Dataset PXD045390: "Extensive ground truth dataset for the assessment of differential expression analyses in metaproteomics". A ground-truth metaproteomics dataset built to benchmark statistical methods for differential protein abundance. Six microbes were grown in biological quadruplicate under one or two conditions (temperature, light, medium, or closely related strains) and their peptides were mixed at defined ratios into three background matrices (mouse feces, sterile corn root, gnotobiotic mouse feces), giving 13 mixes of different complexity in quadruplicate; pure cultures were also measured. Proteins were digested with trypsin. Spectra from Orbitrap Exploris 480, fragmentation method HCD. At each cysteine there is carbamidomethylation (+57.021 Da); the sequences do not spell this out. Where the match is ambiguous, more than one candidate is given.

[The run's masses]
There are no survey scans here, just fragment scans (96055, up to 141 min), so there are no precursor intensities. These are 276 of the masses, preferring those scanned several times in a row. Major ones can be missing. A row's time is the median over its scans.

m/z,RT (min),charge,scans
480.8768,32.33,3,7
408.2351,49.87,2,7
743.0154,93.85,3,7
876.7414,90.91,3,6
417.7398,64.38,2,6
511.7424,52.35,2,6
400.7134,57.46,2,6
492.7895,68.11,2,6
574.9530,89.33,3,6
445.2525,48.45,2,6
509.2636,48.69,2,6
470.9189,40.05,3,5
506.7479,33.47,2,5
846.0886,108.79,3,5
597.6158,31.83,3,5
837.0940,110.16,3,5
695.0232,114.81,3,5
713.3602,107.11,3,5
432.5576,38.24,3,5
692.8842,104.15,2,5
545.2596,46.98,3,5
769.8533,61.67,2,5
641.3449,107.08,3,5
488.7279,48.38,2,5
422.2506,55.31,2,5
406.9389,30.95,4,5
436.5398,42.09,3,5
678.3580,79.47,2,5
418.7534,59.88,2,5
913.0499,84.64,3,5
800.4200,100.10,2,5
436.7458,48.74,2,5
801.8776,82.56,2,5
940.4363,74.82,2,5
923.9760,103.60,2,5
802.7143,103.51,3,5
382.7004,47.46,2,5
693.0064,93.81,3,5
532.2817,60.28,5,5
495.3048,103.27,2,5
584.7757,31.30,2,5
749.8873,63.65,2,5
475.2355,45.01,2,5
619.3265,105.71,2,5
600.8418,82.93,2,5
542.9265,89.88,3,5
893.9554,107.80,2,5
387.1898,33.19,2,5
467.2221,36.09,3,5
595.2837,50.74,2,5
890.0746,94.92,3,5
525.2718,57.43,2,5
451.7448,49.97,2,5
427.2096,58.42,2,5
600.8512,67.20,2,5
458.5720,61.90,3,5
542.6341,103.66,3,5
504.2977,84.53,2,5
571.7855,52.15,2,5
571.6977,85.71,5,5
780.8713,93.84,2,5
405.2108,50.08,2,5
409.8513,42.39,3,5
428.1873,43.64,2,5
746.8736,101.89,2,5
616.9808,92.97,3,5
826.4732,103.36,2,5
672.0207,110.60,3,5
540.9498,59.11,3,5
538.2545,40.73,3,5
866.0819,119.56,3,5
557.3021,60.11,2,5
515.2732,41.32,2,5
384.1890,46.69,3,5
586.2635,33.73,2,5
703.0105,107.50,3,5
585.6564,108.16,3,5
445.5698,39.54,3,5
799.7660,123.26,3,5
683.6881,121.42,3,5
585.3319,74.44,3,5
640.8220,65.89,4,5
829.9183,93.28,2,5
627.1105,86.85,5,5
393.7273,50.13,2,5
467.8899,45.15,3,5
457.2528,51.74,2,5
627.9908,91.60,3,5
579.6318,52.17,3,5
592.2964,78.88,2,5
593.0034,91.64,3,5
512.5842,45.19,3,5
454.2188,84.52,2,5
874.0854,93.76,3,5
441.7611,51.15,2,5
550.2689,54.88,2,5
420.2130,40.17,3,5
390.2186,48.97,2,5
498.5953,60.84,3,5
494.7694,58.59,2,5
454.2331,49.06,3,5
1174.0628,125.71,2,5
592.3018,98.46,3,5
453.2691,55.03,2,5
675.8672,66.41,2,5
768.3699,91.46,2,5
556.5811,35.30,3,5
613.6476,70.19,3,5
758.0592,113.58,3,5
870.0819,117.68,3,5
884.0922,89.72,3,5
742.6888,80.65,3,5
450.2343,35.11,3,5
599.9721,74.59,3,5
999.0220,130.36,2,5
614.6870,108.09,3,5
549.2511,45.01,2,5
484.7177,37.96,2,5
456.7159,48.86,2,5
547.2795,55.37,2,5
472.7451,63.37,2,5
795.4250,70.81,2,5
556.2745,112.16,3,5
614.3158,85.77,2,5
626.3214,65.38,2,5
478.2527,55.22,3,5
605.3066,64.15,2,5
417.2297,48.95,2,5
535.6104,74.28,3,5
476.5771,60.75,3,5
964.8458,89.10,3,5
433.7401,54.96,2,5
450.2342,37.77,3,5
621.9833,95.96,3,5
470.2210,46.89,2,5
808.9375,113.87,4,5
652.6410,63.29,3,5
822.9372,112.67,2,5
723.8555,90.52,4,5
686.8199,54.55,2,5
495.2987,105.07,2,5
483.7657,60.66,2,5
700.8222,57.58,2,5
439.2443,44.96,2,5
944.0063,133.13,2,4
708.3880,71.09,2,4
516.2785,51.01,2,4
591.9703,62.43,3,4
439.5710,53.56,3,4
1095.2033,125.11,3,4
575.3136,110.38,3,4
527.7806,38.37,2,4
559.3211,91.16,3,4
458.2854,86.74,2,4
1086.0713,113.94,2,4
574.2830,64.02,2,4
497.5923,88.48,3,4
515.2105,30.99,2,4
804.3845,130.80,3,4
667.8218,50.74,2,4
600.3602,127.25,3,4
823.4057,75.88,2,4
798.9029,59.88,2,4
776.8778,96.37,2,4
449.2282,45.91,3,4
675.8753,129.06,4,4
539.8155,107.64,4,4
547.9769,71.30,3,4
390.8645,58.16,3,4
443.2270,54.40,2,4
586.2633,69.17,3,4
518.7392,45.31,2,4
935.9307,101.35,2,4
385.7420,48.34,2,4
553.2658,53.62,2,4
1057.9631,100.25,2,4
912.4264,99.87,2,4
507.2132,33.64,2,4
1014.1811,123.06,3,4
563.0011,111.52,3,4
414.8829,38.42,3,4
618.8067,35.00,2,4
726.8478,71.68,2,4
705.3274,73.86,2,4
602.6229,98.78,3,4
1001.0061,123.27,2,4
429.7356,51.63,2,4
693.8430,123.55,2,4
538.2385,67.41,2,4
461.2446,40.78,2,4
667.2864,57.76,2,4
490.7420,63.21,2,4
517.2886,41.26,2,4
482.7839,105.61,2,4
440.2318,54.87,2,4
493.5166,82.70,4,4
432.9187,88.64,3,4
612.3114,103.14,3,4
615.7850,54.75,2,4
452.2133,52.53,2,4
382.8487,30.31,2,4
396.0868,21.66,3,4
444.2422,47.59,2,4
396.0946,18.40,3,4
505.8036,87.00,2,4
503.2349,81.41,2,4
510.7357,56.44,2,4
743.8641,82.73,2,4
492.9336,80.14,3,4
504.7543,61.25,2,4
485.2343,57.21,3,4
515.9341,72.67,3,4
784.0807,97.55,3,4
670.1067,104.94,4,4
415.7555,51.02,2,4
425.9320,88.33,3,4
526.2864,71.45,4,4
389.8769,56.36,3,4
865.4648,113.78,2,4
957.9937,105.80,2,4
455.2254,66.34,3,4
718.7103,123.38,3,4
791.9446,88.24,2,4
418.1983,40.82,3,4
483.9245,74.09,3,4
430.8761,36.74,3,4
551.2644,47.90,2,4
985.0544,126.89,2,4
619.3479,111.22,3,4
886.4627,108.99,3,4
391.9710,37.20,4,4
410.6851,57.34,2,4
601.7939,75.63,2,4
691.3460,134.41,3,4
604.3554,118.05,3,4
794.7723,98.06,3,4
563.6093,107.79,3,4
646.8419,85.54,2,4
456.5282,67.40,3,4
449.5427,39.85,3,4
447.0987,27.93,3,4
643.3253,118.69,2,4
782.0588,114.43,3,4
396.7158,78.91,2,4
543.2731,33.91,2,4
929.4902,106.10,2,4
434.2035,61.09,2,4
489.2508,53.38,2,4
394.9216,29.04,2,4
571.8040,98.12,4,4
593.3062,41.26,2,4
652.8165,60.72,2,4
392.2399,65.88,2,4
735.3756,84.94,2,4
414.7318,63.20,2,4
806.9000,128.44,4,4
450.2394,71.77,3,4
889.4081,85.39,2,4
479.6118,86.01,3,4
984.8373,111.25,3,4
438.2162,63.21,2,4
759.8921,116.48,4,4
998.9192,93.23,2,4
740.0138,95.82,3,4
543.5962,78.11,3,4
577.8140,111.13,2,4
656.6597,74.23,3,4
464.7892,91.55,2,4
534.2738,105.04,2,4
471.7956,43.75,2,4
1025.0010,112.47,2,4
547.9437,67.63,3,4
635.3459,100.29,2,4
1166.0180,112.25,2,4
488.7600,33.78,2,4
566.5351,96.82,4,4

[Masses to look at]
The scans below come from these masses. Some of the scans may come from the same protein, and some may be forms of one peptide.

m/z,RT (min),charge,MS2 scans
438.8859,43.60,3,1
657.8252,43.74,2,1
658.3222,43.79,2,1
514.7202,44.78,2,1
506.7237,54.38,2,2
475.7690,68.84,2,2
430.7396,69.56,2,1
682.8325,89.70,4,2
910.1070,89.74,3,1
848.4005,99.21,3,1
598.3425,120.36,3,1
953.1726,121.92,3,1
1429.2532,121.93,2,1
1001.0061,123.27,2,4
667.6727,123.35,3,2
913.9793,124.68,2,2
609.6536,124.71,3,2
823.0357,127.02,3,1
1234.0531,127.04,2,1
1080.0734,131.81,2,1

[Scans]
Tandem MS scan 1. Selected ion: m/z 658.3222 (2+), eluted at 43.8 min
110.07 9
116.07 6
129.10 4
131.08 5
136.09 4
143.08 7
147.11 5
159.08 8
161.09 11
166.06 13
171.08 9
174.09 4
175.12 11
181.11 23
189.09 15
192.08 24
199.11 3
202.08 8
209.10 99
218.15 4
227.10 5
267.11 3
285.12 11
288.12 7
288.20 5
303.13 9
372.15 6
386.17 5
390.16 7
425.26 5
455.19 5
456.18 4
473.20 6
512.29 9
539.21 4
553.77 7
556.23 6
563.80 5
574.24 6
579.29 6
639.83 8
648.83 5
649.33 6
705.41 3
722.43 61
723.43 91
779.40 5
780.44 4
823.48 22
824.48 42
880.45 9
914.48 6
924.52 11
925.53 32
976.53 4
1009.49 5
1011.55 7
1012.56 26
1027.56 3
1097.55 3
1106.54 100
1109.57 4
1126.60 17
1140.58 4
Interpreted peaks: 175.12 (y1 +R); 579.29 (y5); 779.40 (y7 +SI); 880.45 (y8 +T); 1009.49 (y9 +E); 1106.54 (y10 +P); 553.77 (y10++); 209.10 (b2 +AH); 181.11 (a2); 110.07 (H immonium)
Putative peptide: AHPETSIGSYPR picked at isotope +1 (almost certain)

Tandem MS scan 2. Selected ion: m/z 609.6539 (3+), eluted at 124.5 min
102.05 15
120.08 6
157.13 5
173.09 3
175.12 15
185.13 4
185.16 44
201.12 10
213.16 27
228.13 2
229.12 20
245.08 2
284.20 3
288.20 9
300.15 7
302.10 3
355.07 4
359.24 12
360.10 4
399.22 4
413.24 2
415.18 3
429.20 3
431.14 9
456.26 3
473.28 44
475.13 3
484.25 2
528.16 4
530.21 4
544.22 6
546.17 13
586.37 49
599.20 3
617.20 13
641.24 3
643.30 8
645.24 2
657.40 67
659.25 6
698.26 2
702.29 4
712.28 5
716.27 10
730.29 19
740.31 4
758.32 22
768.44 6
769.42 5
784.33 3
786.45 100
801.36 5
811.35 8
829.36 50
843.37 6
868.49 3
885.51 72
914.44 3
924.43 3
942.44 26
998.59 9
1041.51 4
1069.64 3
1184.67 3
Interpreted peaks: 175.12 (y1 +R); 288.20 (y2 +L); 359.24 (y3 +A); 473.28 (y4 +N); 586.37 (y5 +L); 657.40 (y6 +A); 786.45 (y7 +E); 885.51 (y8 +V); 998.59 (y9 +I); 1069.64 (y10 +A); 1184.67 (y11 +D); 213.16 (b2 +IV); 284.20 (b3 +A); 399.22 (b4 +D); 643.30 (b6 +DE); 758.32 (b7 +D); 829.36 (b8 +A); 942.44 (b9 +I); 1041.51 (b10 +V); 456.26 (y4-NH3); 768.44 (y7-H2O); 769.42 (y7-NH3); 868.49 (y8-NH3); 740.31 (b7-H2O); 811.35 (b8-H2O); 924.43 (b9-H2O); 185.16 (a2); 801.36 (a8); 157.13 (int AI-CO); 185.13 (int AI); 201.12 (int VE-CO); 228.13 (int LN); 229.12 (int VE); 245.08 (int DE); 300.15 (int DAI); 302.10 (int ADD); 360.10 (int DDE); 413.24 (int AIVE); 429.20 (int EDAI); 431.14 (int ADDE); 475.13 (int DDED); 102.05 (E immonium)
Putative peptide: IVADDEDAIVEALNALR (almost certain)

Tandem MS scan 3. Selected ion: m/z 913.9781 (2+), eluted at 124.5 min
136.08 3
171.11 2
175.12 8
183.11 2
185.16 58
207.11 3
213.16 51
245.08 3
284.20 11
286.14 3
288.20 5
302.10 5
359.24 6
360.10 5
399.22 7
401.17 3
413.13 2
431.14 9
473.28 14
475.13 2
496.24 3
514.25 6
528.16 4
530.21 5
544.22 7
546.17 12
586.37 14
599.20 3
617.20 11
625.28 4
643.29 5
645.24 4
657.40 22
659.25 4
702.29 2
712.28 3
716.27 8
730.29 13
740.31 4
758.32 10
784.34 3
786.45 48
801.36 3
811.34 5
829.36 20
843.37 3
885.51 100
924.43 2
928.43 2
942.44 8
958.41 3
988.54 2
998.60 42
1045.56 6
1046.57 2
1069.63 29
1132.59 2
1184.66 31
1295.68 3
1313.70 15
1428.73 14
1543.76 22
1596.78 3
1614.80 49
The same neutral mass as scan 2, at another charge and at about the same time. Shared peaks include scan 2's y4, y5, y6, y7, y8, y9, y10 and y11.
Interpreted peaks: 175.12 (y1 +R); 288.20 (y2 +L); 359.24 (y3 +A); 473.28 (y4 +N); 586.37 (y5 +L); 657.40 (y6 +A); 786.45 (y7 +E); 885.51 (y8 +V); 998.60 (y9 +I); 1069.63 (y10 +A); 1184.66 (y11 +D); 1313.70 (y12 +E); 1428.73 (y13 +D); 1543.76 (y14 +D); 1614.80 (y15 +A); 213.16 (b2 +IV); 284.20 (b3 +A); 399.22 (b4 +D); 514.25 (b5 +D); 643.29 (b6 +E); 758.32 (b7 +D); 829.36 (b8 +A); 942.44 (b9 +I); 1295.68 (y12-H2O); 1596.78 (y15-H2O); 496.24 (b5-H2O); 625.28 (b6-H2O); 740.31 (b7-H2O); 811.34 (b8-H2O); 924.43 (b9-H2O); 185.16 (a2); 801.36 (a8); 171.11 (int VA); 245.08 (int DE); 286.14 (int VAD); 302.10 (int ADD); 360.10 (int DDE); 401.17 (int VADD); 431.14 (int ADDE); 475.13 (int DDED)
Putative peptide: IVADDEDAIVEALNALR (almost certain)

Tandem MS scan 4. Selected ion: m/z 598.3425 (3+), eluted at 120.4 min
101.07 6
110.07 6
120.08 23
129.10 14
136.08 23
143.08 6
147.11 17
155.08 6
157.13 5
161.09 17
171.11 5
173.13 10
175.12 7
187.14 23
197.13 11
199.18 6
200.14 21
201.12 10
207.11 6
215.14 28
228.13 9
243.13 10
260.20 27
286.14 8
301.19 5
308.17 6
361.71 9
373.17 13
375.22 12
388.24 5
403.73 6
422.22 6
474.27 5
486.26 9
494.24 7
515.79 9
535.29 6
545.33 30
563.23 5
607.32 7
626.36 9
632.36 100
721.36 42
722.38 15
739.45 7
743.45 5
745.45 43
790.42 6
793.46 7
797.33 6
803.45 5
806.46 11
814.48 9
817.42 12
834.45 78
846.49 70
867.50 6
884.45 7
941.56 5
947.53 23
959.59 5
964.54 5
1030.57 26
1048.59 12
Interpreted peaks: 147.11 (y1 +K); 260.20 (y2 +L); 375.22 (y3 +D); 545.33 (y5 +GI); 632.36 (y6 +S); 745.45 (y7 +L); 846.49 (y8 +T); 959.59 (y9 +L); 228.13 (b2 +NI); 422.22 (b4 +GH); 535.29 (b5 +L); 721.36 (b7 +AD); 834.45 (b8 +L); 947.53 (b9 +L); 474.27 (b9++); 1048.59 (b10 +T); 129.10 (y1-H2O); 308.17 (y6-NH3++); 941.56 (y9-H2O); 817.42 (b8-NH3); 1030.57 (b10-H2O); 515.79 (b10-H2O++); 200.14 (a2); 171.11 (int IG); 173.13 (int LS-CO); 187.14 (int LT-CO); 197.13 (int LT-H2O); 201.12 (int LS); 215.14 (int LT); 286.14 (int GID); 373.17 (int SGID); 110.07 (H immonium)
Putative peptide: NIGHLADLLTLSGIDLK (almost certain)

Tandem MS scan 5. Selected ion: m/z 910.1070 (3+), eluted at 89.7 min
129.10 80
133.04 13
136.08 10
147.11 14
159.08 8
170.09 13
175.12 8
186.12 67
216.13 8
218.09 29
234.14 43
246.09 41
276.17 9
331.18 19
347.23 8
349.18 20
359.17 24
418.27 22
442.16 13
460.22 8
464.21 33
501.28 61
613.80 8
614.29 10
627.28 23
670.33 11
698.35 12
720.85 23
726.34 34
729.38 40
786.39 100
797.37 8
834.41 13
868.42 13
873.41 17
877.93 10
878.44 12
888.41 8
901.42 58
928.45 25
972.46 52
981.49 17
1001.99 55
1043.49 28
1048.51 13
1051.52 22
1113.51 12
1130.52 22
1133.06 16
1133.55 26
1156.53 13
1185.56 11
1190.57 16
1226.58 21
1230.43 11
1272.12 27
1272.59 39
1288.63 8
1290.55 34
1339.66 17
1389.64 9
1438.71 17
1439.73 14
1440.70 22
Interpreted peaks: 147.11 (y1 +K); 234.14 (y2 +S); 347.23 (y3 +I); 418.27 (y4 +A); 1048.51 (y10); 1185.56 (y11 +H); 1440.70 (y14 +GPT); 720.85 (y14++); 834.41 (y17++ +GGI); 877.93 (y18++ +S); 928.45 (y19++ +T); 1001.99 (y20++ +F); 1051.52 (y21++ +V); 1133.06 (y22++ +Y); 1190.57 (y23++ +D); 1272.12 (y24++ +Y); 186.12 (b2 +GK); 349.18 (b3 +Y); 464.21 (b4 +D); 627.28 (b5 +Y); 726.34 (b6 +V); 873.41 (b7 +F); 1288.63 (b12); 129.10 (y1-H2O); 216.13 (y2-H2O); 331.18 (b3-H2O); 1043.49 (b9-H2O); 698.35 (a6); 442.16 (int YDY); 136.08 (Y immonium); 1133.55 (y22++ M+1)
Putative peptide: GKYDYVFTSGGIGPTHDDITADAISK (almost certain)

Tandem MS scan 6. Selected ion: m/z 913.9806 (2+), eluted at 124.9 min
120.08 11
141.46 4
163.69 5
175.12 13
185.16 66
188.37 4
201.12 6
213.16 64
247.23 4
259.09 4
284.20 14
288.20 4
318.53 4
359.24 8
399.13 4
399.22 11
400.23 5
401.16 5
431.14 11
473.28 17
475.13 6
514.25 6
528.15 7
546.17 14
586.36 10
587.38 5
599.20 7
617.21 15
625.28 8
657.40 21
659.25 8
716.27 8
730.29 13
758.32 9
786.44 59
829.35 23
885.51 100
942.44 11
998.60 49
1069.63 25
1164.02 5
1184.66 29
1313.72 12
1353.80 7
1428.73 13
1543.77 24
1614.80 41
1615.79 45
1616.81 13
The same precursor as scan 3 and at about the same time. The peaks in common include that scan's y8, y9, y10, y11, y12, y13, y14 and y15.
Interpreted peaks: 175.12 (y1 +R); 288.20 (y2 +L); 359.24 (y3 +A); 473.28 (y4 +N); 586.36 (y5 +L); 657.40 (y6 +A); 786.44 (y7 +E); 885.51 (y8 +V); 998.60 (y9 +I); 1069.63 (y10 +A); 1184.66 (y11 +D); 1313.72 (y12 +E); 1428.73 (y13 +D); 1543.77 (y14 +D); 1614.80 (y15 +A); 213.16 (b2 +IV); 284.20 (b3 +A); 399.22 (b4 +D); 514.25 (b5 +D); 758.32 (b7 +ED); 829.35 (b8 +A); 942.44 (b9 +I); 625.28 (b6-H2O); 185.16 (a2); 431.14 (int ADDE); 475.13 (int DDED); 1615.79 (y15 M+1)
Putative peptide: IVADDEDAIVEALNALR (almost certain)

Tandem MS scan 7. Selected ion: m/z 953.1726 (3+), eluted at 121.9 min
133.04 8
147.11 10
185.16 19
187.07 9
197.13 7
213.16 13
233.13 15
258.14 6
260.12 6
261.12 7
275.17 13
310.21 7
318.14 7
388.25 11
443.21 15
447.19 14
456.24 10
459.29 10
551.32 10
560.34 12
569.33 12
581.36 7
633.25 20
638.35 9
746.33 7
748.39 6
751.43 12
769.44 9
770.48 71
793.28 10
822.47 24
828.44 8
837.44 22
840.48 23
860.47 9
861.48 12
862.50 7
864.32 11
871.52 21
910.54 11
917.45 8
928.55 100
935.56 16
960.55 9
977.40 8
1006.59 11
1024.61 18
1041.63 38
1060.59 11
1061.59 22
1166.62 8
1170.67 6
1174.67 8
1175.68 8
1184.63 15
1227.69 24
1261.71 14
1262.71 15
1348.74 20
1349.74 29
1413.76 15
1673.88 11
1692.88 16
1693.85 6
Interpreted peaks: 147.11 (y1 +K); 275.17 (y2 +Q); 388.25 (y3 +I); 459.29 (y4 +A); 560.34 (y5 +T); 770.48 (y7 +PL); 871.52 (y8 +T); 928.55 (y9 +G); 1041.63 (y10 +I); 1170.67 (y11 +E); 1227.69 (y12 +G); 1413.76 (y14 +GE); 1673.88 (y16 +PY); 837.44 (y16++); 917.45 (y17++ +C); 260.12 (b3 +TGT); 456.24 (b5 +PV); 569.33 (b6 +L); 769.44 (b8 +SL); 840.48 (b9 +A); 1024.61 (b11 +IA); 1184.63 (b12 +C); 258.14 (y2-NH3); 910.54 (y9-H2O); 828.44 (y16-H2O++); 551.32 (b6-H2O); 638.35 (b7-H2O); 751.43 (b8-H2O); 822.47 (b9-H2O); 935.56 (b10-H2O); 1006.59 (b11-H2O); 1166.62 (b12-H2O); 185.16 (int VL-CO); 187.07 (int GE); 197.13 (int PV); 213.16 (int VL); 233.13 (int PY-CO); 261.12 (int PY); 310.21 (int PVL); 318.14 (int PYG); 447.19 (int PYGE); 581.36 (int PVLSLA); 633.25 (int PYGEGE); 133.04 (C(cam) immonium)
Putative peptide: TGTPVLSLAIACPYGEGEIGTPLTAIQK (almost certain)

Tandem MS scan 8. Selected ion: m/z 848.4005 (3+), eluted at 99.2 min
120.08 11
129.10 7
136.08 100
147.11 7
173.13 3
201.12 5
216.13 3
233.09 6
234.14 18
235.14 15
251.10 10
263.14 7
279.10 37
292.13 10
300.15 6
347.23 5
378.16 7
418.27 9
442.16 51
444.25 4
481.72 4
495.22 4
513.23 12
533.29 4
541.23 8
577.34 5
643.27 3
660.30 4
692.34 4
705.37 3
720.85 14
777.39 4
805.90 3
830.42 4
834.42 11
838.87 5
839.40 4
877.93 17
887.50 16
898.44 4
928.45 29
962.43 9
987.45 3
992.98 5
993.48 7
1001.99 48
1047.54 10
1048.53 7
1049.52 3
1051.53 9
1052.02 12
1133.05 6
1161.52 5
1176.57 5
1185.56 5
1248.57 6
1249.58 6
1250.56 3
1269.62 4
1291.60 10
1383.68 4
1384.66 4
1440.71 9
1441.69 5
Compared with scan 5, this peptide measures about 185.12 Da lighter. The peaks in common include scan 5's y14, y14++, y17++, y18++, y19++, y20++, y21++ and y22++. Shifted by that mass: scan 5's b4 to 279.10 (b2 here), b5 to 442.16 (b3 here), b6 to 541.23 (b4 here).
Interpreted peaks: 147.11 (y1 +K); 234.14 (y2 +S); 347.23 (y3 +I); 418.27 (y4 +A); 533.29 (y5 +D); 705.37 (y7 +TA); 1048.53 (y10 +DDI); 1185.56 (y11 +H); 1383.68 (y13 +PT); 692.34 (y13++); 1440.71 (y14 +G); 720.85 (y14++); 777.39 (y15++ +I); 805.90 (y16++ +G); 834.42 (y17++ +G); 877.93 (y18++ +S); 928.45 (y19++ +T); 1001.99 (y20++ +F); 1051.53 (y21++ +V); 1133.05 (y22++ +Y); 279.10 (b2 +YD); 442.16 (b3 +Y); 541.23 (b4 +V); 129.10 (y1-H2O); 216.13 (y2-H2O); 201.12 (y4-NH3++); 992.98 (y20-H2O++); 993.48 (y20-NH3++); 251.10 (a2); 513.23 (a4); 235.14 (int YV-CO); 263.14 (int YV); 300.15 (int DAI); 378.16 (int DYV); 120.08 (F immonium); 136.08 (Y immonium)
Putative peptide: YDYVFTSGGIGPTHDDITADAISK (almost certain)

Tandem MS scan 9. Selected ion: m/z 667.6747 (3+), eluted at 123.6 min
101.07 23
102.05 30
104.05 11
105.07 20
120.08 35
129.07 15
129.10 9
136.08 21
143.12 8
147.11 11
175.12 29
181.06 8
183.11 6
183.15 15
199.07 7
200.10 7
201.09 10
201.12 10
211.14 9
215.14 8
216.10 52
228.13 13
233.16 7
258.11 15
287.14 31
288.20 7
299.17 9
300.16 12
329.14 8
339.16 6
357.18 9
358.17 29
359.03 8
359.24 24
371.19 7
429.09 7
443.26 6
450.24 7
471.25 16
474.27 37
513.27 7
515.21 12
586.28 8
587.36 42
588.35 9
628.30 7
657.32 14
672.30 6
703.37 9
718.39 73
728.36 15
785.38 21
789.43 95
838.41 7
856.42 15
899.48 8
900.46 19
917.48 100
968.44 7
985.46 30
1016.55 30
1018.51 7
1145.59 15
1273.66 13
Interpreted peaks: 175.12 (y1 +R); 288.20 (y2 +I); 359.24 (y3 +A); 474.27 (y4 +D); 587.36 (y5 +I); 718.39 (y6 +M); 789.43 (y7 +A); 917.48 (y8 +Q); 1016.55 (y9 +V); 1145.59 (y10 +E); 1273.66 (y12 +GA); 216.10 (b2 +SQ); 287.14 (b3 +A); 358.17 (b4 +A); 471.25 (b5 +I); 586.28 (b6 +D); 657.32 (b7 +A); 728.36 (b8 +A); 785.38 (b9 +G); 856.42 (b10 +A); 985.46 (b11 +E); 899.48 (y8-H2O); 900.46 (y8-NH3); 450.24 (y8-H2O++); 199.07 (b2-NH3); 838.41 (b10-H2O); 443.26 (a5); 129.07 (int AG); 200.10 (int QA); 201.09 (int AE); 228.13 (int VQ); 258.11 (int DAA); 299.17 (int VQA); 300.16 (int AID); 329.14 (int AGAE); 339.16 (int EVQ-H2O); 357.18 (int EVQ); 371.19 (int AAID); 101.07 (Q immonium); 102.05 (E immonium); 104.05 (M immonium)
Putative peptide: SQAAIDAAGAEVQAMIDAIR (almost certain)

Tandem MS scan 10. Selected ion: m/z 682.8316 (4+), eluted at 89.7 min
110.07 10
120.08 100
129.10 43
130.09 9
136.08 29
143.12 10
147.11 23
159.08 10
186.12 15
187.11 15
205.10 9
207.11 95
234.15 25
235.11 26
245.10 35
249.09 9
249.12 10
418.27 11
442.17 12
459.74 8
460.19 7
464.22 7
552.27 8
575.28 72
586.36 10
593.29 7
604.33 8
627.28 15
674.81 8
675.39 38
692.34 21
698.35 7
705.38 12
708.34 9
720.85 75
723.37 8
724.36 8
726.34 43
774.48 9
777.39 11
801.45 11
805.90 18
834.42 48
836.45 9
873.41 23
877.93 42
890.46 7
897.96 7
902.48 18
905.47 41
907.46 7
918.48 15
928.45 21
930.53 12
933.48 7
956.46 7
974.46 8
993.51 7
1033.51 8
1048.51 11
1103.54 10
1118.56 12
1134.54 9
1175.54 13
The same neutral mass as scan 5, at another charge and at about the same time. Recurring here: that scan's y1, y2, y4, y10, y14++, y17++, y18++ and y19++.
Interpreted peaks: 147.11 (y1 +K); 234.15 (y2 +S); 418.27 (y4 +AI); 604.33 (y6 +AD); 705.38 (y7 +T); 933.48 (y9 +DI); 1048.51 (y10 +D); 593.29 (y11++ +H); 692.34 (y13++ +PT); 720.85 (y14++ +G); 777.39 (y15++ +I); 805.90 (y16++ +G); 834.42 (y17++ +G); 877.93 (y18++ +S); 928.45 (y19++ +T); 186.12 (b2 +GK); 464.22 (b4 +YD); 627.28 (b5 +Y); 726.34 (b6 +V); 873.41 (b7 +F); 974.46 (b8 +T); 1175.54 (b11 +SGG); 129.10 (y1-H2O); 130.09 (y1-NH3); 708.34 (b6-H2O); 956.46 (b8-H2O); 698.35 (a6); 249.12 (int FT); 110.07 (H immonium); 120.08 (F immonium); 136.08 (Y immonium)
Putative peptide: GKYDYVFTSGGIGPTHDDITADAISK (almost certain)

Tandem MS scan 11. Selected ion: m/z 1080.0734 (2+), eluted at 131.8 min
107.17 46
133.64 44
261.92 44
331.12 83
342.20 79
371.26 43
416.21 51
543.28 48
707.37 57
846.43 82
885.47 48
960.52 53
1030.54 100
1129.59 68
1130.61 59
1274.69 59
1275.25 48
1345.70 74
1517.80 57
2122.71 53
Interpreted peaks: 846.43 (y8); 1274.69 (y12); 1345.70 (y13 +A); 1517.80 (y15 +TA); 331.12 (b3 +SQD); 543.28 (b5 +IV); 885.47 (b9); 1129.59 (b11 +ML)
Putative peptide: SQDIVVTAAMLAIGDELLSGR (highly likely)

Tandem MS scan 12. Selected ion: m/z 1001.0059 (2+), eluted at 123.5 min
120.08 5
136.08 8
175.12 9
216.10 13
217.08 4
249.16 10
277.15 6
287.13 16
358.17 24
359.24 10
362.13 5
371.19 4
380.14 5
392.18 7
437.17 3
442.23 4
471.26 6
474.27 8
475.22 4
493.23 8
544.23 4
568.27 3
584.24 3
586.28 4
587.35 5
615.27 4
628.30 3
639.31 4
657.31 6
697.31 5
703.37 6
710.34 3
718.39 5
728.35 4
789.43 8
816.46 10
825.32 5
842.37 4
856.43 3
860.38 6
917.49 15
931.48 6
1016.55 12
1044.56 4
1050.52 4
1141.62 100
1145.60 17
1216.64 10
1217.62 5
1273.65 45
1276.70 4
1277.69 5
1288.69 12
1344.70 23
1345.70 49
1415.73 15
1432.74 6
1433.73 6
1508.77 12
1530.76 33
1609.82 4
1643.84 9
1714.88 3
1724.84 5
Same neutral mass as scan 9, in a different charge state and at about the same time. The peaks in common include scan 9's y4, y5, y6, y7, y8, y9, y10 and y12.
Interpreted peaks: 175.12 (y1 +R); 359.24 (y3 +AI); 474.27 (y4 +D); 587.35 (y5 +I); 718.39 (y6 +M); 789.43 (y7 +A); 917.49 (y8 +Q); 1016.55 (y9 +V); 1145.60 (y10 +E); 1216.64 (y11 +A); 1273.65 (y12 +G); 1344.70 (y13 +A); 1415.73 (y14 +A); 1530.76 (y15 +D); 1643.84 (y16 +I); 1714.88 (y17 +A); 216.10 (b2 +SQ); 287.13 (b3 +A); 358.17 (b4 +A); 471.26 (b5 +I); 586.28 (b6 +D); 728.35 (b8 +AA); 568.27 (b6-H2O); 639.31 (b7-H2O); 710.34 (b8-H2O); 371.19 (int AAID)
Putative peptide: SQAAIDAAGAEVQAMIDAIR (almost certain)

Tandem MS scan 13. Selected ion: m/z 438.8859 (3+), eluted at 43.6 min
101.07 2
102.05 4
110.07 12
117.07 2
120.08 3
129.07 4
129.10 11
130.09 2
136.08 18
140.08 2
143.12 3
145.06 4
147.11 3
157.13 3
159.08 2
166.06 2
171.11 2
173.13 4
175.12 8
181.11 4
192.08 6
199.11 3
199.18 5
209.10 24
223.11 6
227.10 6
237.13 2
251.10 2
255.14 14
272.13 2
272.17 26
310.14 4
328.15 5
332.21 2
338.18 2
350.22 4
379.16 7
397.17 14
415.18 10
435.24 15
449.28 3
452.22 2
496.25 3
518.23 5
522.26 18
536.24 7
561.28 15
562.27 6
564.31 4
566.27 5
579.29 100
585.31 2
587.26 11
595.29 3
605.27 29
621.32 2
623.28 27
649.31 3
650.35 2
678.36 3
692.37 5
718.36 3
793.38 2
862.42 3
Interpreted peaks: 175.12 (y1 +R); 272.17 (y2 +P); 522.26 (y4 +SY); 579.29 (y5 +G); 692.37 (y6 +I); 209.10 (b2 +AH); 536.24 (b5 +PET); 623.28 (b6 +S); 793.38 (b8 +IG); 255.14 (y2-NH3); 561.28 (y5-H2O); 605.27 (b6-H2O); 718.36 (b7-H2O); 181.11 (a2); 117.07 (int GS-CO); 143.12 (int IG-CO); 145.06 (int GS); 171.11 (int IG); 199.11 (int PE-CO); 223.11 (int SY-CO); 227.10 (int PE); 251.10 (int SY); 310.14 (int PET-H2O); 328.15 (int PET); 415.18 (int PETS); 102.05 (E immonium); 110.07 (H immonium); 136.08 (Y immonium)
Putative peptide: AHPETSIGSYPR (almost certain)

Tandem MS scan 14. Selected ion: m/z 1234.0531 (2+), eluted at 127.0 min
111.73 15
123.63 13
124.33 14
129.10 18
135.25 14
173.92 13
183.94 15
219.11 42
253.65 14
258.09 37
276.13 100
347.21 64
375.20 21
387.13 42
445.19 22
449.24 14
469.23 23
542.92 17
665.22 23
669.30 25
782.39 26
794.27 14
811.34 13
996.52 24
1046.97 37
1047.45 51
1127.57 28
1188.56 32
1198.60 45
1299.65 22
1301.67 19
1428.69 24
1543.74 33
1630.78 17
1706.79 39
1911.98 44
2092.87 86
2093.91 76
Interpreted peaks: 469.23 (y3 +MYR); 669.30 (y5 +AE); 782.39 (y6 +L); 996.52 (y8 +TL); 1127.57 (y9 +M); 1198.60 (y10 +A); 1299.65 (y11 +T); 1428.69 (y12 +E); 1543.74 (y13 +D); 1706.79 (y14 +Y); 2092.87 (y17 +PCE); 1046.97 (y17++); 219.11 (b2 +AF); 276.13 (b3 +G); 375.20 (b4 +V); 347.21 (a4); 258.09 (int PC); 387.13 (int PCE); 665.22 (int PCEYD); 794.27 (int PCEYDE)
Putative peptide: AFGVPCEYDETAMTLLAEMYR (almost certain)

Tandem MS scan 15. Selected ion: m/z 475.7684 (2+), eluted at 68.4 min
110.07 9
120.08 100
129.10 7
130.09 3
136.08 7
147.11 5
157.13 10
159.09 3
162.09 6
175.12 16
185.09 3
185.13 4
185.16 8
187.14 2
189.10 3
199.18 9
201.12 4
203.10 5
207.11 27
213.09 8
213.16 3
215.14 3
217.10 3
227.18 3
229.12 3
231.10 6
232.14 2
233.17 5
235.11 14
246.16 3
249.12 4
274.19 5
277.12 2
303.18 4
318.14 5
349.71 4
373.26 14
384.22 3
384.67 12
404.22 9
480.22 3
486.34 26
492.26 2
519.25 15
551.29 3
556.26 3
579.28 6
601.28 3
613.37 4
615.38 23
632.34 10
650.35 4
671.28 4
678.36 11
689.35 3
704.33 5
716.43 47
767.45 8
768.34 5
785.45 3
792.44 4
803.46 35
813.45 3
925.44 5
Interpreted peaks: 175.12 (y1 +R); 274.19 (y2 +V); 373.26 (y3 +V); 486.34 (y4 +I); 615.38 (y5 +E); 716.43 (y6 +T); 803.46 (y7 +S); 235.11 (b2 +FS); 349.71 (y6-H2O++); 785.45 (y7-H2O); 217.10 (b2-H2O); 318.14 (b3-H2O); 207.11 (a2); 185.16 (int IV-CO); 203.10 (int TE-CO); 213.09 (int TE-H2O); 213.16 (int IV); 231.10 (int TE); 120.08 (F immonium)
Putative peptide: FSTEIVVR (almost certain)
Likely interfering peptide: LGGHDVVILDTAGR (3+, m/z 474.93): 232.14 (y2); 303.18 (y3); 404.22 (y4); 480.22 (b5); 519.25 (y5); 579.28 (b6); 632.34 (y6); 678.36 (b7)

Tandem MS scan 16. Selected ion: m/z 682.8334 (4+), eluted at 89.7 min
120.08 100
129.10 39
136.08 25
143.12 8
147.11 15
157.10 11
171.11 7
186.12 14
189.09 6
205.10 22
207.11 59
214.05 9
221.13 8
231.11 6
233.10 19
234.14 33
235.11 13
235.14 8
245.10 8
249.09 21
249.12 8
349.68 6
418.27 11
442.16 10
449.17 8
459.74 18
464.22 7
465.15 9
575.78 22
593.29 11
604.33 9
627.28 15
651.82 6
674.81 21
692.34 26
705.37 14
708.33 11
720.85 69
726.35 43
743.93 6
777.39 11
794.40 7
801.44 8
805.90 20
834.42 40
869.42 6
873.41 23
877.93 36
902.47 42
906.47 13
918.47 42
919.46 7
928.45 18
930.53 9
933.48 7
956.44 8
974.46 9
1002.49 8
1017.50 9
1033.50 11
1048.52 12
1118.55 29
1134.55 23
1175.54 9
The same neutral mass as scan 5, in a different charge state and at about the same time. Recurring here: scan 5's y1, y2, y4, y10, y14++, y17++, y18++ and y19++.
Interpreted peaks: 147.11 (y1 +K); 234.14 (y2 +S); 418.27 (y4 +AI); 604.33 (y6 +AD); 705.37 (y7 +T); 933.48 (y9 +DI); 1048.52 (y10 +D); 593.29 (y11++ +H); 692.34 (y13++ +PT); 720.85 (y14++ +G); 777.39 (y15++ +I); 805.90 (y16++ +G); 834.42 (y17++ +G); 877.93 (y18++ +S); 928.45 (y19++ +T); 186.12 (b2 +GK); 464.22 (b4 +YD); 627.28 (b5 +Y); 726.35 (b6 +V); 873.41 (b7 +F); 974.46 (b8 +T); 1175.54 (b11 +SGG); 129.10 (y1-H2O); 801.44 (y8-NH3); 869.42 (y18-NH3++); 708.33 (b6-H2O); 956.44 (b8-H2O); 143.12 (int GI-CO); 171.11 (int GI); 189.09 (int TS); 221.13 (int FT-CO); 231.11 (int FT-H2O); 249.12 (int FT); 442.16 (int YDY); 120.08 (F immonium); 136.08 (Y immonium)
Putative peptide: GKYDYVFTSGGIGPTHDDITADAISK (almost certain)
Likely interfering peptide: TMTDPLGDM(+15.99)LTR (2+, m/z 683.82): 233.10 (b2); 449.17 (b4); 918.47 (y8); 1033.50 (y9); 1134.55 (y10)

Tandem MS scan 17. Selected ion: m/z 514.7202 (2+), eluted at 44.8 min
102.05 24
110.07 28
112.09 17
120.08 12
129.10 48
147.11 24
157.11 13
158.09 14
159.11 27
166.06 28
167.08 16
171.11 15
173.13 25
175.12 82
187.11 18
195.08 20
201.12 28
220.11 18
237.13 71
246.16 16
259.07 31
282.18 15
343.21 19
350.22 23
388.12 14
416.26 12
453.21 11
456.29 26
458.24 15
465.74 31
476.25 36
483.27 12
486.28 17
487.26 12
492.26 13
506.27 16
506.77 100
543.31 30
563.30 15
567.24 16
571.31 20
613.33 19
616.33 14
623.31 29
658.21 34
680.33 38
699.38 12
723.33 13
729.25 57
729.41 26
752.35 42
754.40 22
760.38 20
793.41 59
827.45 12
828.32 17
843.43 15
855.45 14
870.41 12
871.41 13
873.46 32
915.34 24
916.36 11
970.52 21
Interpreted peaks: 175.12 (y1 +R); 246.16 (y2 +A); 476.25 (y4 +TE); 623.31 (y5 +F); 752.35 (y6 +E); 157.11 (y1-H2O); 158.09 (y1-NH3); 458.24 (y4-H2O); 259.07 (b2-H2O); 388.12 (b3-H2O); 102.05 (a1); 112.09 (R-NH3 immonium); 120.08 (F immonium)
Putative peptide: EM(+15.99)EFTEAR (almost certain)

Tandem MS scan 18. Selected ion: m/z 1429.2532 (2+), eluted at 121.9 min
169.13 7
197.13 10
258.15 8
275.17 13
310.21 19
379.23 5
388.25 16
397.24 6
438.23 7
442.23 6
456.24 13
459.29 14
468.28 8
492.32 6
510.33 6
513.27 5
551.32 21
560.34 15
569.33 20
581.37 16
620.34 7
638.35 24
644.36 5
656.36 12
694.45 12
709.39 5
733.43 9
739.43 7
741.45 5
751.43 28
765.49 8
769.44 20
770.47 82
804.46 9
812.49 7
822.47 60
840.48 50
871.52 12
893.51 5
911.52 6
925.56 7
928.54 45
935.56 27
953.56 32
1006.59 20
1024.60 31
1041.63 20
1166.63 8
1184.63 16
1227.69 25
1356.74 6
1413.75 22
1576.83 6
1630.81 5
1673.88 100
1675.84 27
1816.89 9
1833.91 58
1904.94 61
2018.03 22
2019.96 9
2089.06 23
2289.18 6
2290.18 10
The same neutral mass as scan 7, in a different charge state and at about the same time. The peaks in common include that scan's y5, y7, y8, y9, y10, y12, y14 and y16.
Interpreted peaks: 275.17 (y2 +QK); 388.25 (y3 +I); 459.29 (y4 +A); 560.34 (y5 +T); 770.47 (y7 +PL); 871.52 (y8 +T); 928.54 (y9 +G); 1041.63 (y10 +I); 1227.69 (y12 +GE); 1356.74 (y13 +E); 1413.75 (y14 +G); 1576.83 (y15 +Y); 1673.88 (y16 +P); 1833.91 (y17 +C); 1904.94 (y18 +A); 2018.03 (y19 +I); 2089.06 (y20 +A); 2289.18 (y22 +SL); 456.24 (b5); 569.33 (b6 +L); 656.36 (b7 +S); 769.44 (b8 +L); 840.48 (b9 +A); 953.56 (b10 +I); 1024.60 (b11 +A); 1184.63 (b12 +C); 1630.81 (b16); 1816.89 (b18 +GE); 258.15 (y2-NH3); 911.52 (y9-NH3); 438.23 (b5-H2O); 551.32 (b6-H2O); 638.35 (b7-H2O); 751.43 (b8-H2O); 822.47 (b9-H2O); 935.56 (b10-H2O); 1006.59 (b11-H2O); 1166.63 (b12-H2O); 741.45 (a8); 812.49 (a9); 169.13 (int PV-CO); 197.13 (int PV); 310.21 (int PVL); 397.24 (int PVLS); 510.33 (int PVLSL); 581.37 (int PVLSLA); 2290.18 (y22 M+1)
Putative peptide: TGTPVLSLAIACPYGEGEIGTPLTAIQK (almost certain)

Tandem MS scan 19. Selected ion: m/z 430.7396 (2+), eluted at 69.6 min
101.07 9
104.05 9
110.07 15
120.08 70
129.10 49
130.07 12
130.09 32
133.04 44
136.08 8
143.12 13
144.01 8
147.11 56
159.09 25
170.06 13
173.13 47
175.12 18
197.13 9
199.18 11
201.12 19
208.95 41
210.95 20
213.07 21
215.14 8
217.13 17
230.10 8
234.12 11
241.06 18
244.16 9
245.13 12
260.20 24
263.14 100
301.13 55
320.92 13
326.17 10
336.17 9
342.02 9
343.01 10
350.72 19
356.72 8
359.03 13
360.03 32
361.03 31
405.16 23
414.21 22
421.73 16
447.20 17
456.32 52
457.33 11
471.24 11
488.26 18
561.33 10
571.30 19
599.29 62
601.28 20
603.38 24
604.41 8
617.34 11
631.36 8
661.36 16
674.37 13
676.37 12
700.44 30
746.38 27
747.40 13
Interpreted peaks: 147.11 (y1 +K); 260.20 (y2 +I); 456.32 (y4 +PV); 603.38 (y5 +F); 700.44 (y6 +P); 350.72 (y6++); 405.16 (b3 +CPF); 601.28 (b5 +PV); 129.10 (y1-H2O); 130.09 (y1-NH3); 133.04 (a1); 230.10 (a2); 421.73 (parent-H2O++); 120.08 (F immonium)
Putative peptide: CPFPVIK (almost certain)

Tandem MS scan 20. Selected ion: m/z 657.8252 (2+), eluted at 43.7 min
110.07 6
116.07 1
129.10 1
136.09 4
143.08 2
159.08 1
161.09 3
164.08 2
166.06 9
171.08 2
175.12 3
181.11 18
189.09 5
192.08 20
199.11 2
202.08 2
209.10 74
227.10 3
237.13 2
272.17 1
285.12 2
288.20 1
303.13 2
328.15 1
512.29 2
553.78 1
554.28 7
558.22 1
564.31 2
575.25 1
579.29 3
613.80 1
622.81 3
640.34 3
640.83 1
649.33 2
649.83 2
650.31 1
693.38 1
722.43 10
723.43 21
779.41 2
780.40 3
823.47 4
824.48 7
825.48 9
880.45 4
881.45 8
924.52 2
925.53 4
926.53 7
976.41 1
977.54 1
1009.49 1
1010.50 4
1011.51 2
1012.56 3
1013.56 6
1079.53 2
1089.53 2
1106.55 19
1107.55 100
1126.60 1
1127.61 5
The same neutral mass as scan 13, at another charge and at about the same time. Recurring here: scan 13's b2, y1, y2 and y5.
Interpreted peaks: 175.12 (y1 +R); 272.17 (y2 +P); 579.29 (y5 +GSY); 779.41 (y7 +SI); 880.45 (y8 +T); 1009.49 (y9 +E); 1106.55 (y10 +P); 553.78 (y10++); 209.10 (b2 +AH); 1089.53 (y10-NH3); 613.80 (y11-NH3++); 181.11 (a2); 328.15 (int PET); 110.07 (H immonium)
Putative peptide: AHPETSIGSYPR (almost certain)
Likely interfering peptide: STNSTTPLSHIR (2+, m/z 657.34): 189.09 (b2); 288.20 (y2); 303.13 (b3); 512.29 (y4); 722.43 (y6); 823.47 (y7)

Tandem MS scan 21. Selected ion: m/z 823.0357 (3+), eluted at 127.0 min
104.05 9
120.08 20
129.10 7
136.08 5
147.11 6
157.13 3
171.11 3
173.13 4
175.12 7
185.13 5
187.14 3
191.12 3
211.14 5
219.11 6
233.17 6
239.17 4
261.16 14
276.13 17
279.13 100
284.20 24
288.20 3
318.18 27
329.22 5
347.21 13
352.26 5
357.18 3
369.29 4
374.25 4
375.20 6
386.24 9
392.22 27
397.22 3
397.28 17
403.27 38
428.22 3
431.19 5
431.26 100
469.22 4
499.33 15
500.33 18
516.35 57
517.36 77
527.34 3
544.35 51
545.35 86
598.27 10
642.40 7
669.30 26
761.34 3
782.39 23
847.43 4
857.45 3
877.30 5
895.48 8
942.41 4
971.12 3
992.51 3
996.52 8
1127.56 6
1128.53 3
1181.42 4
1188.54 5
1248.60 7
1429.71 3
The same neutral mass as scan 14, in a different charge state and at about the same time. Recurring here: that scan's b2, b3, b4, y3, y5, y6, y8 and y9.
Interpreted peaks: 175.12 (y1 +R); 469.22 (y3 +MY); 598.27 (y4 +E); 669.30 (y5 +A); 782.39 (y6 +L); 895.48 (y7 +L); 996.52 (y8 +T); 1127.56 (y9 +M); 219.11 (b2 +AF); 276.13 (b3 +G); 375.20 (b4 +V); 191.12 (a2); 347.21 (a4); 104.05 (M immonium); 120.08 (F immonium); 136.08 (Y immonium)
Putative peptide: AFGVPCEYDETAMTLLAEMYR (almost certain)

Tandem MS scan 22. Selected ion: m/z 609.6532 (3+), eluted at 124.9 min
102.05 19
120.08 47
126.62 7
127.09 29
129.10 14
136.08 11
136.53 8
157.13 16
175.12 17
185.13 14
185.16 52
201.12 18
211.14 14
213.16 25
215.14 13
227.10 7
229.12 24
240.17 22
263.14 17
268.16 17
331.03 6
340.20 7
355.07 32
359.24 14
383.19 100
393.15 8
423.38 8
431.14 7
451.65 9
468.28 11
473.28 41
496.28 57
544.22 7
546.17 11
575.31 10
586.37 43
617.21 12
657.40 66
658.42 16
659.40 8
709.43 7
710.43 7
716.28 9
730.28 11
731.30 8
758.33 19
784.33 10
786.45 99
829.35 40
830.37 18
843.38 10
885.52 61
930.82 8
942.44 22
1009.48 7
Same precursor as scan 2 and at about the same time. The peaks in common include scan 2's b9, y1, y3, y4, y5, y6, y7 and y8.
Interpreted peaks: 175.12 (y1 +R); 359.24 (y3 +AL); 473.28 (y4 +N); 586.37 (y5 +L); 657.40 (y6 +A); 786.45 (y7 +E); 885.52 (y8 +V); 213.16 (b2 +IV); 758.33 (b7); 829.35 (b8 +A); 942.44 (b9 +I); 185.16 (a2); 157.13 (int AI-CO); 185.13 (int AI); 201.12 (int VE-CO); 229.12 (int VE); 431.14 (int ADDE); 102.05 (E immonium)
Putative peptide: IVADDEDAIVEALNALR (almost certain)

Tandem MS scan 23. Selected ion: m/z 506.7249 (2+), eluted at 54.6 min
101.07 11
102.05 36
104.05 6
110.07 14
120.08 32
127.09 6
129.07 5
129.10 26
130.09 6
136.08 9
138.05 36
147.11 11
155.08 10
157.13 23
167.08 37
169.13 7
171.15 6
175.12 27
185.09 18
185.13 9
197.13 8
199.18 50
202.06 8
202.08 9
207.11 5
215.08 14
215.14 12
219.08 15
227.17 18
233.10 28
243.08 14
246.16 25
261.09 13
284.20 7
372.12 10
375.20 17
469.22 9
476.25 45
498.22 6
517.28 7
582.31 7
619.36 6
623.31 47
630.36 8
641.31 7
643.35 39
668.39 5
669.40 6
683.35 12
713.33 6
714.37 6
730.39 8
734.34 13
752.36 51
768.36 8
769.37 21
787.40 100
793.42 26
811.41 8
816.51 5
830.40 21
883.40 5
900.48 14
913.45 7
Against scan 17, the neutral mass is about 15.99 Da lighter. The peaks in common include scan 17's y1, y2, y4, y5 and y6.
Interpreted peaks: 175.12 (y1 +R); 246.16 (y2 +A); 375.20 (y3 +E); 476.25 (y4 +T); 623.31 (y5 +F); 752.36 (y6 +E); 883.40 (y7 +M); 261.09 (b2 +EM); 734.34 (y6-H2O); 243.08 (b2-H2O); 372.12 (b3-H2O); 102.05 (a1); 233.10 (a2); 104.05 (M immonium); 120.08 (F immonium)
Putative peptide: EMEFTEAR (almost certain)
Likely interfering peptide: IIGSPISGNR (2+, m/z 507.29): 227.17 (b2); 284.20 (b3); 643.35 (y6); 668.39 (b7); 730.39 (y7); 787.40 (y8)

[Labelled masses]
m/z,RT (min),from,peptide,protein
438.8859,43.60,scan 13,AHPETSIGSYPR,Molybdenum cofactor biosynthesis protein (Q1MHW7)
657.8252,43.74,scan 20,AHPETSIGSYPR,Molybdenum cofactor biosynthesis protein (Q1MHW7)
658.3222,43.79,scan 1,AHPETSIGSYPR picked at isotope +1,Molybdenum cofactor biosynthesis protein (Q1MHW7)
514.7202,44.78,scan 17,EM(+15.99)EFTEAR,Molybdenum cofactor biosynthesis protein (Q1MHW7)
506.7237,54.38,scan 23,EMEFTEAR,Molybdenum cofactor biosynthesis protein (Q1MHW7)
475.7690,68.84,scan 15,FSTEIVVR,Molybdenum cofactor biosynthesis protein (Q1MHW7)
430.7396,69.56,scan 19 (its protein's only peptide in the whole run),CPFPVIK,sirA (rests on one peptide)
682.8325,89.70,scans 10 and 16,GKYDYVFTSGGIGPTHDDITADAISK,Molybdenum cofactor biosynthesis protein (Q1MHW7)
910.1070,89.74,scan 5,GKYDYVFTSGGIGPTHDDITADAISK,Molybdenum cofactor biosynthesis protein (Q1MHW7)
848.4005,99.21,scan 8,YDYVFTSGGIGPTHDDITADAISK,Molybdenum cofactor biosynthesis protein (Q1MHW7)
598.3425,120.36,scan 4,NIGHLADLLTLSGIDLK,Molybdenum cofactor biosynthesis protein (Q1MHW7)
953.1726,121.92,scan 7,TGTPVLSLAIACPYGEGEIGTPLTAIQK,Molybdenum cofactor biosynthesis protein (Q1MHW7)
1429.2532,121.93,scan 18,TGTPVLSLAIACPYGEGEIGTPLTAIQK,Molybdenum cofactor biosynthesis protein (Q1MHW7)
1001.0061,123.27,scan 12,SQAAIDAAGAEVQAMIDAIR,Molybdenum cofactor biosynthesis protein (Q1MHW7)
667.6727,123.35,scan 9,SQAAIDAAGAEVQAMIDAIR,Molybdenum cofactor biosynthesis protein (Q1MHW7)
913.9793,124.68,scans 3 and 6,IVADDEDAIVEALNALR,Molybdenum cofactor biosynthesis protein (Q1MHW7)
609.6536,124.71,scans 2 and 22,IVADDEDAIVEALNALR,Molybdenum cofactor biosynthesis protein (Q1MHW7)
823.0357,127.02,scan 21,AFGVPCEYDETAMTLLAEMYR,Molybdenum cofactor biosynthesis protein (Q1MHW7)
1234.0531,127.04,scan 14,AFGVPCEYDETAMTLLAEMYR,Molybdenum cofactor biosynthesis protein (Q1MHW7)
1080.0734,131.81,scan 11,SQDIVVTAAMLAIGDELLSGR,Molybdenum cofactor biosynthesis protein (Q1MHW7)

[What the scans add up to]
- Scans 1, 2, 3, 4, 5, 6, 7, 8, 9, 10, 11, 12, 13, 14, 15, 16, 17, 18, 20, 21, 22 and 23: 11 peptides of Molybdenum cofactor biosynthesis protein (RL1950, Q1MHW7, Rhizobium johnstonii). These scans cover residues 2-22, 27-43, 47-110, 113-120, 171-210, 216-223 and 226-245 of its 258 residues.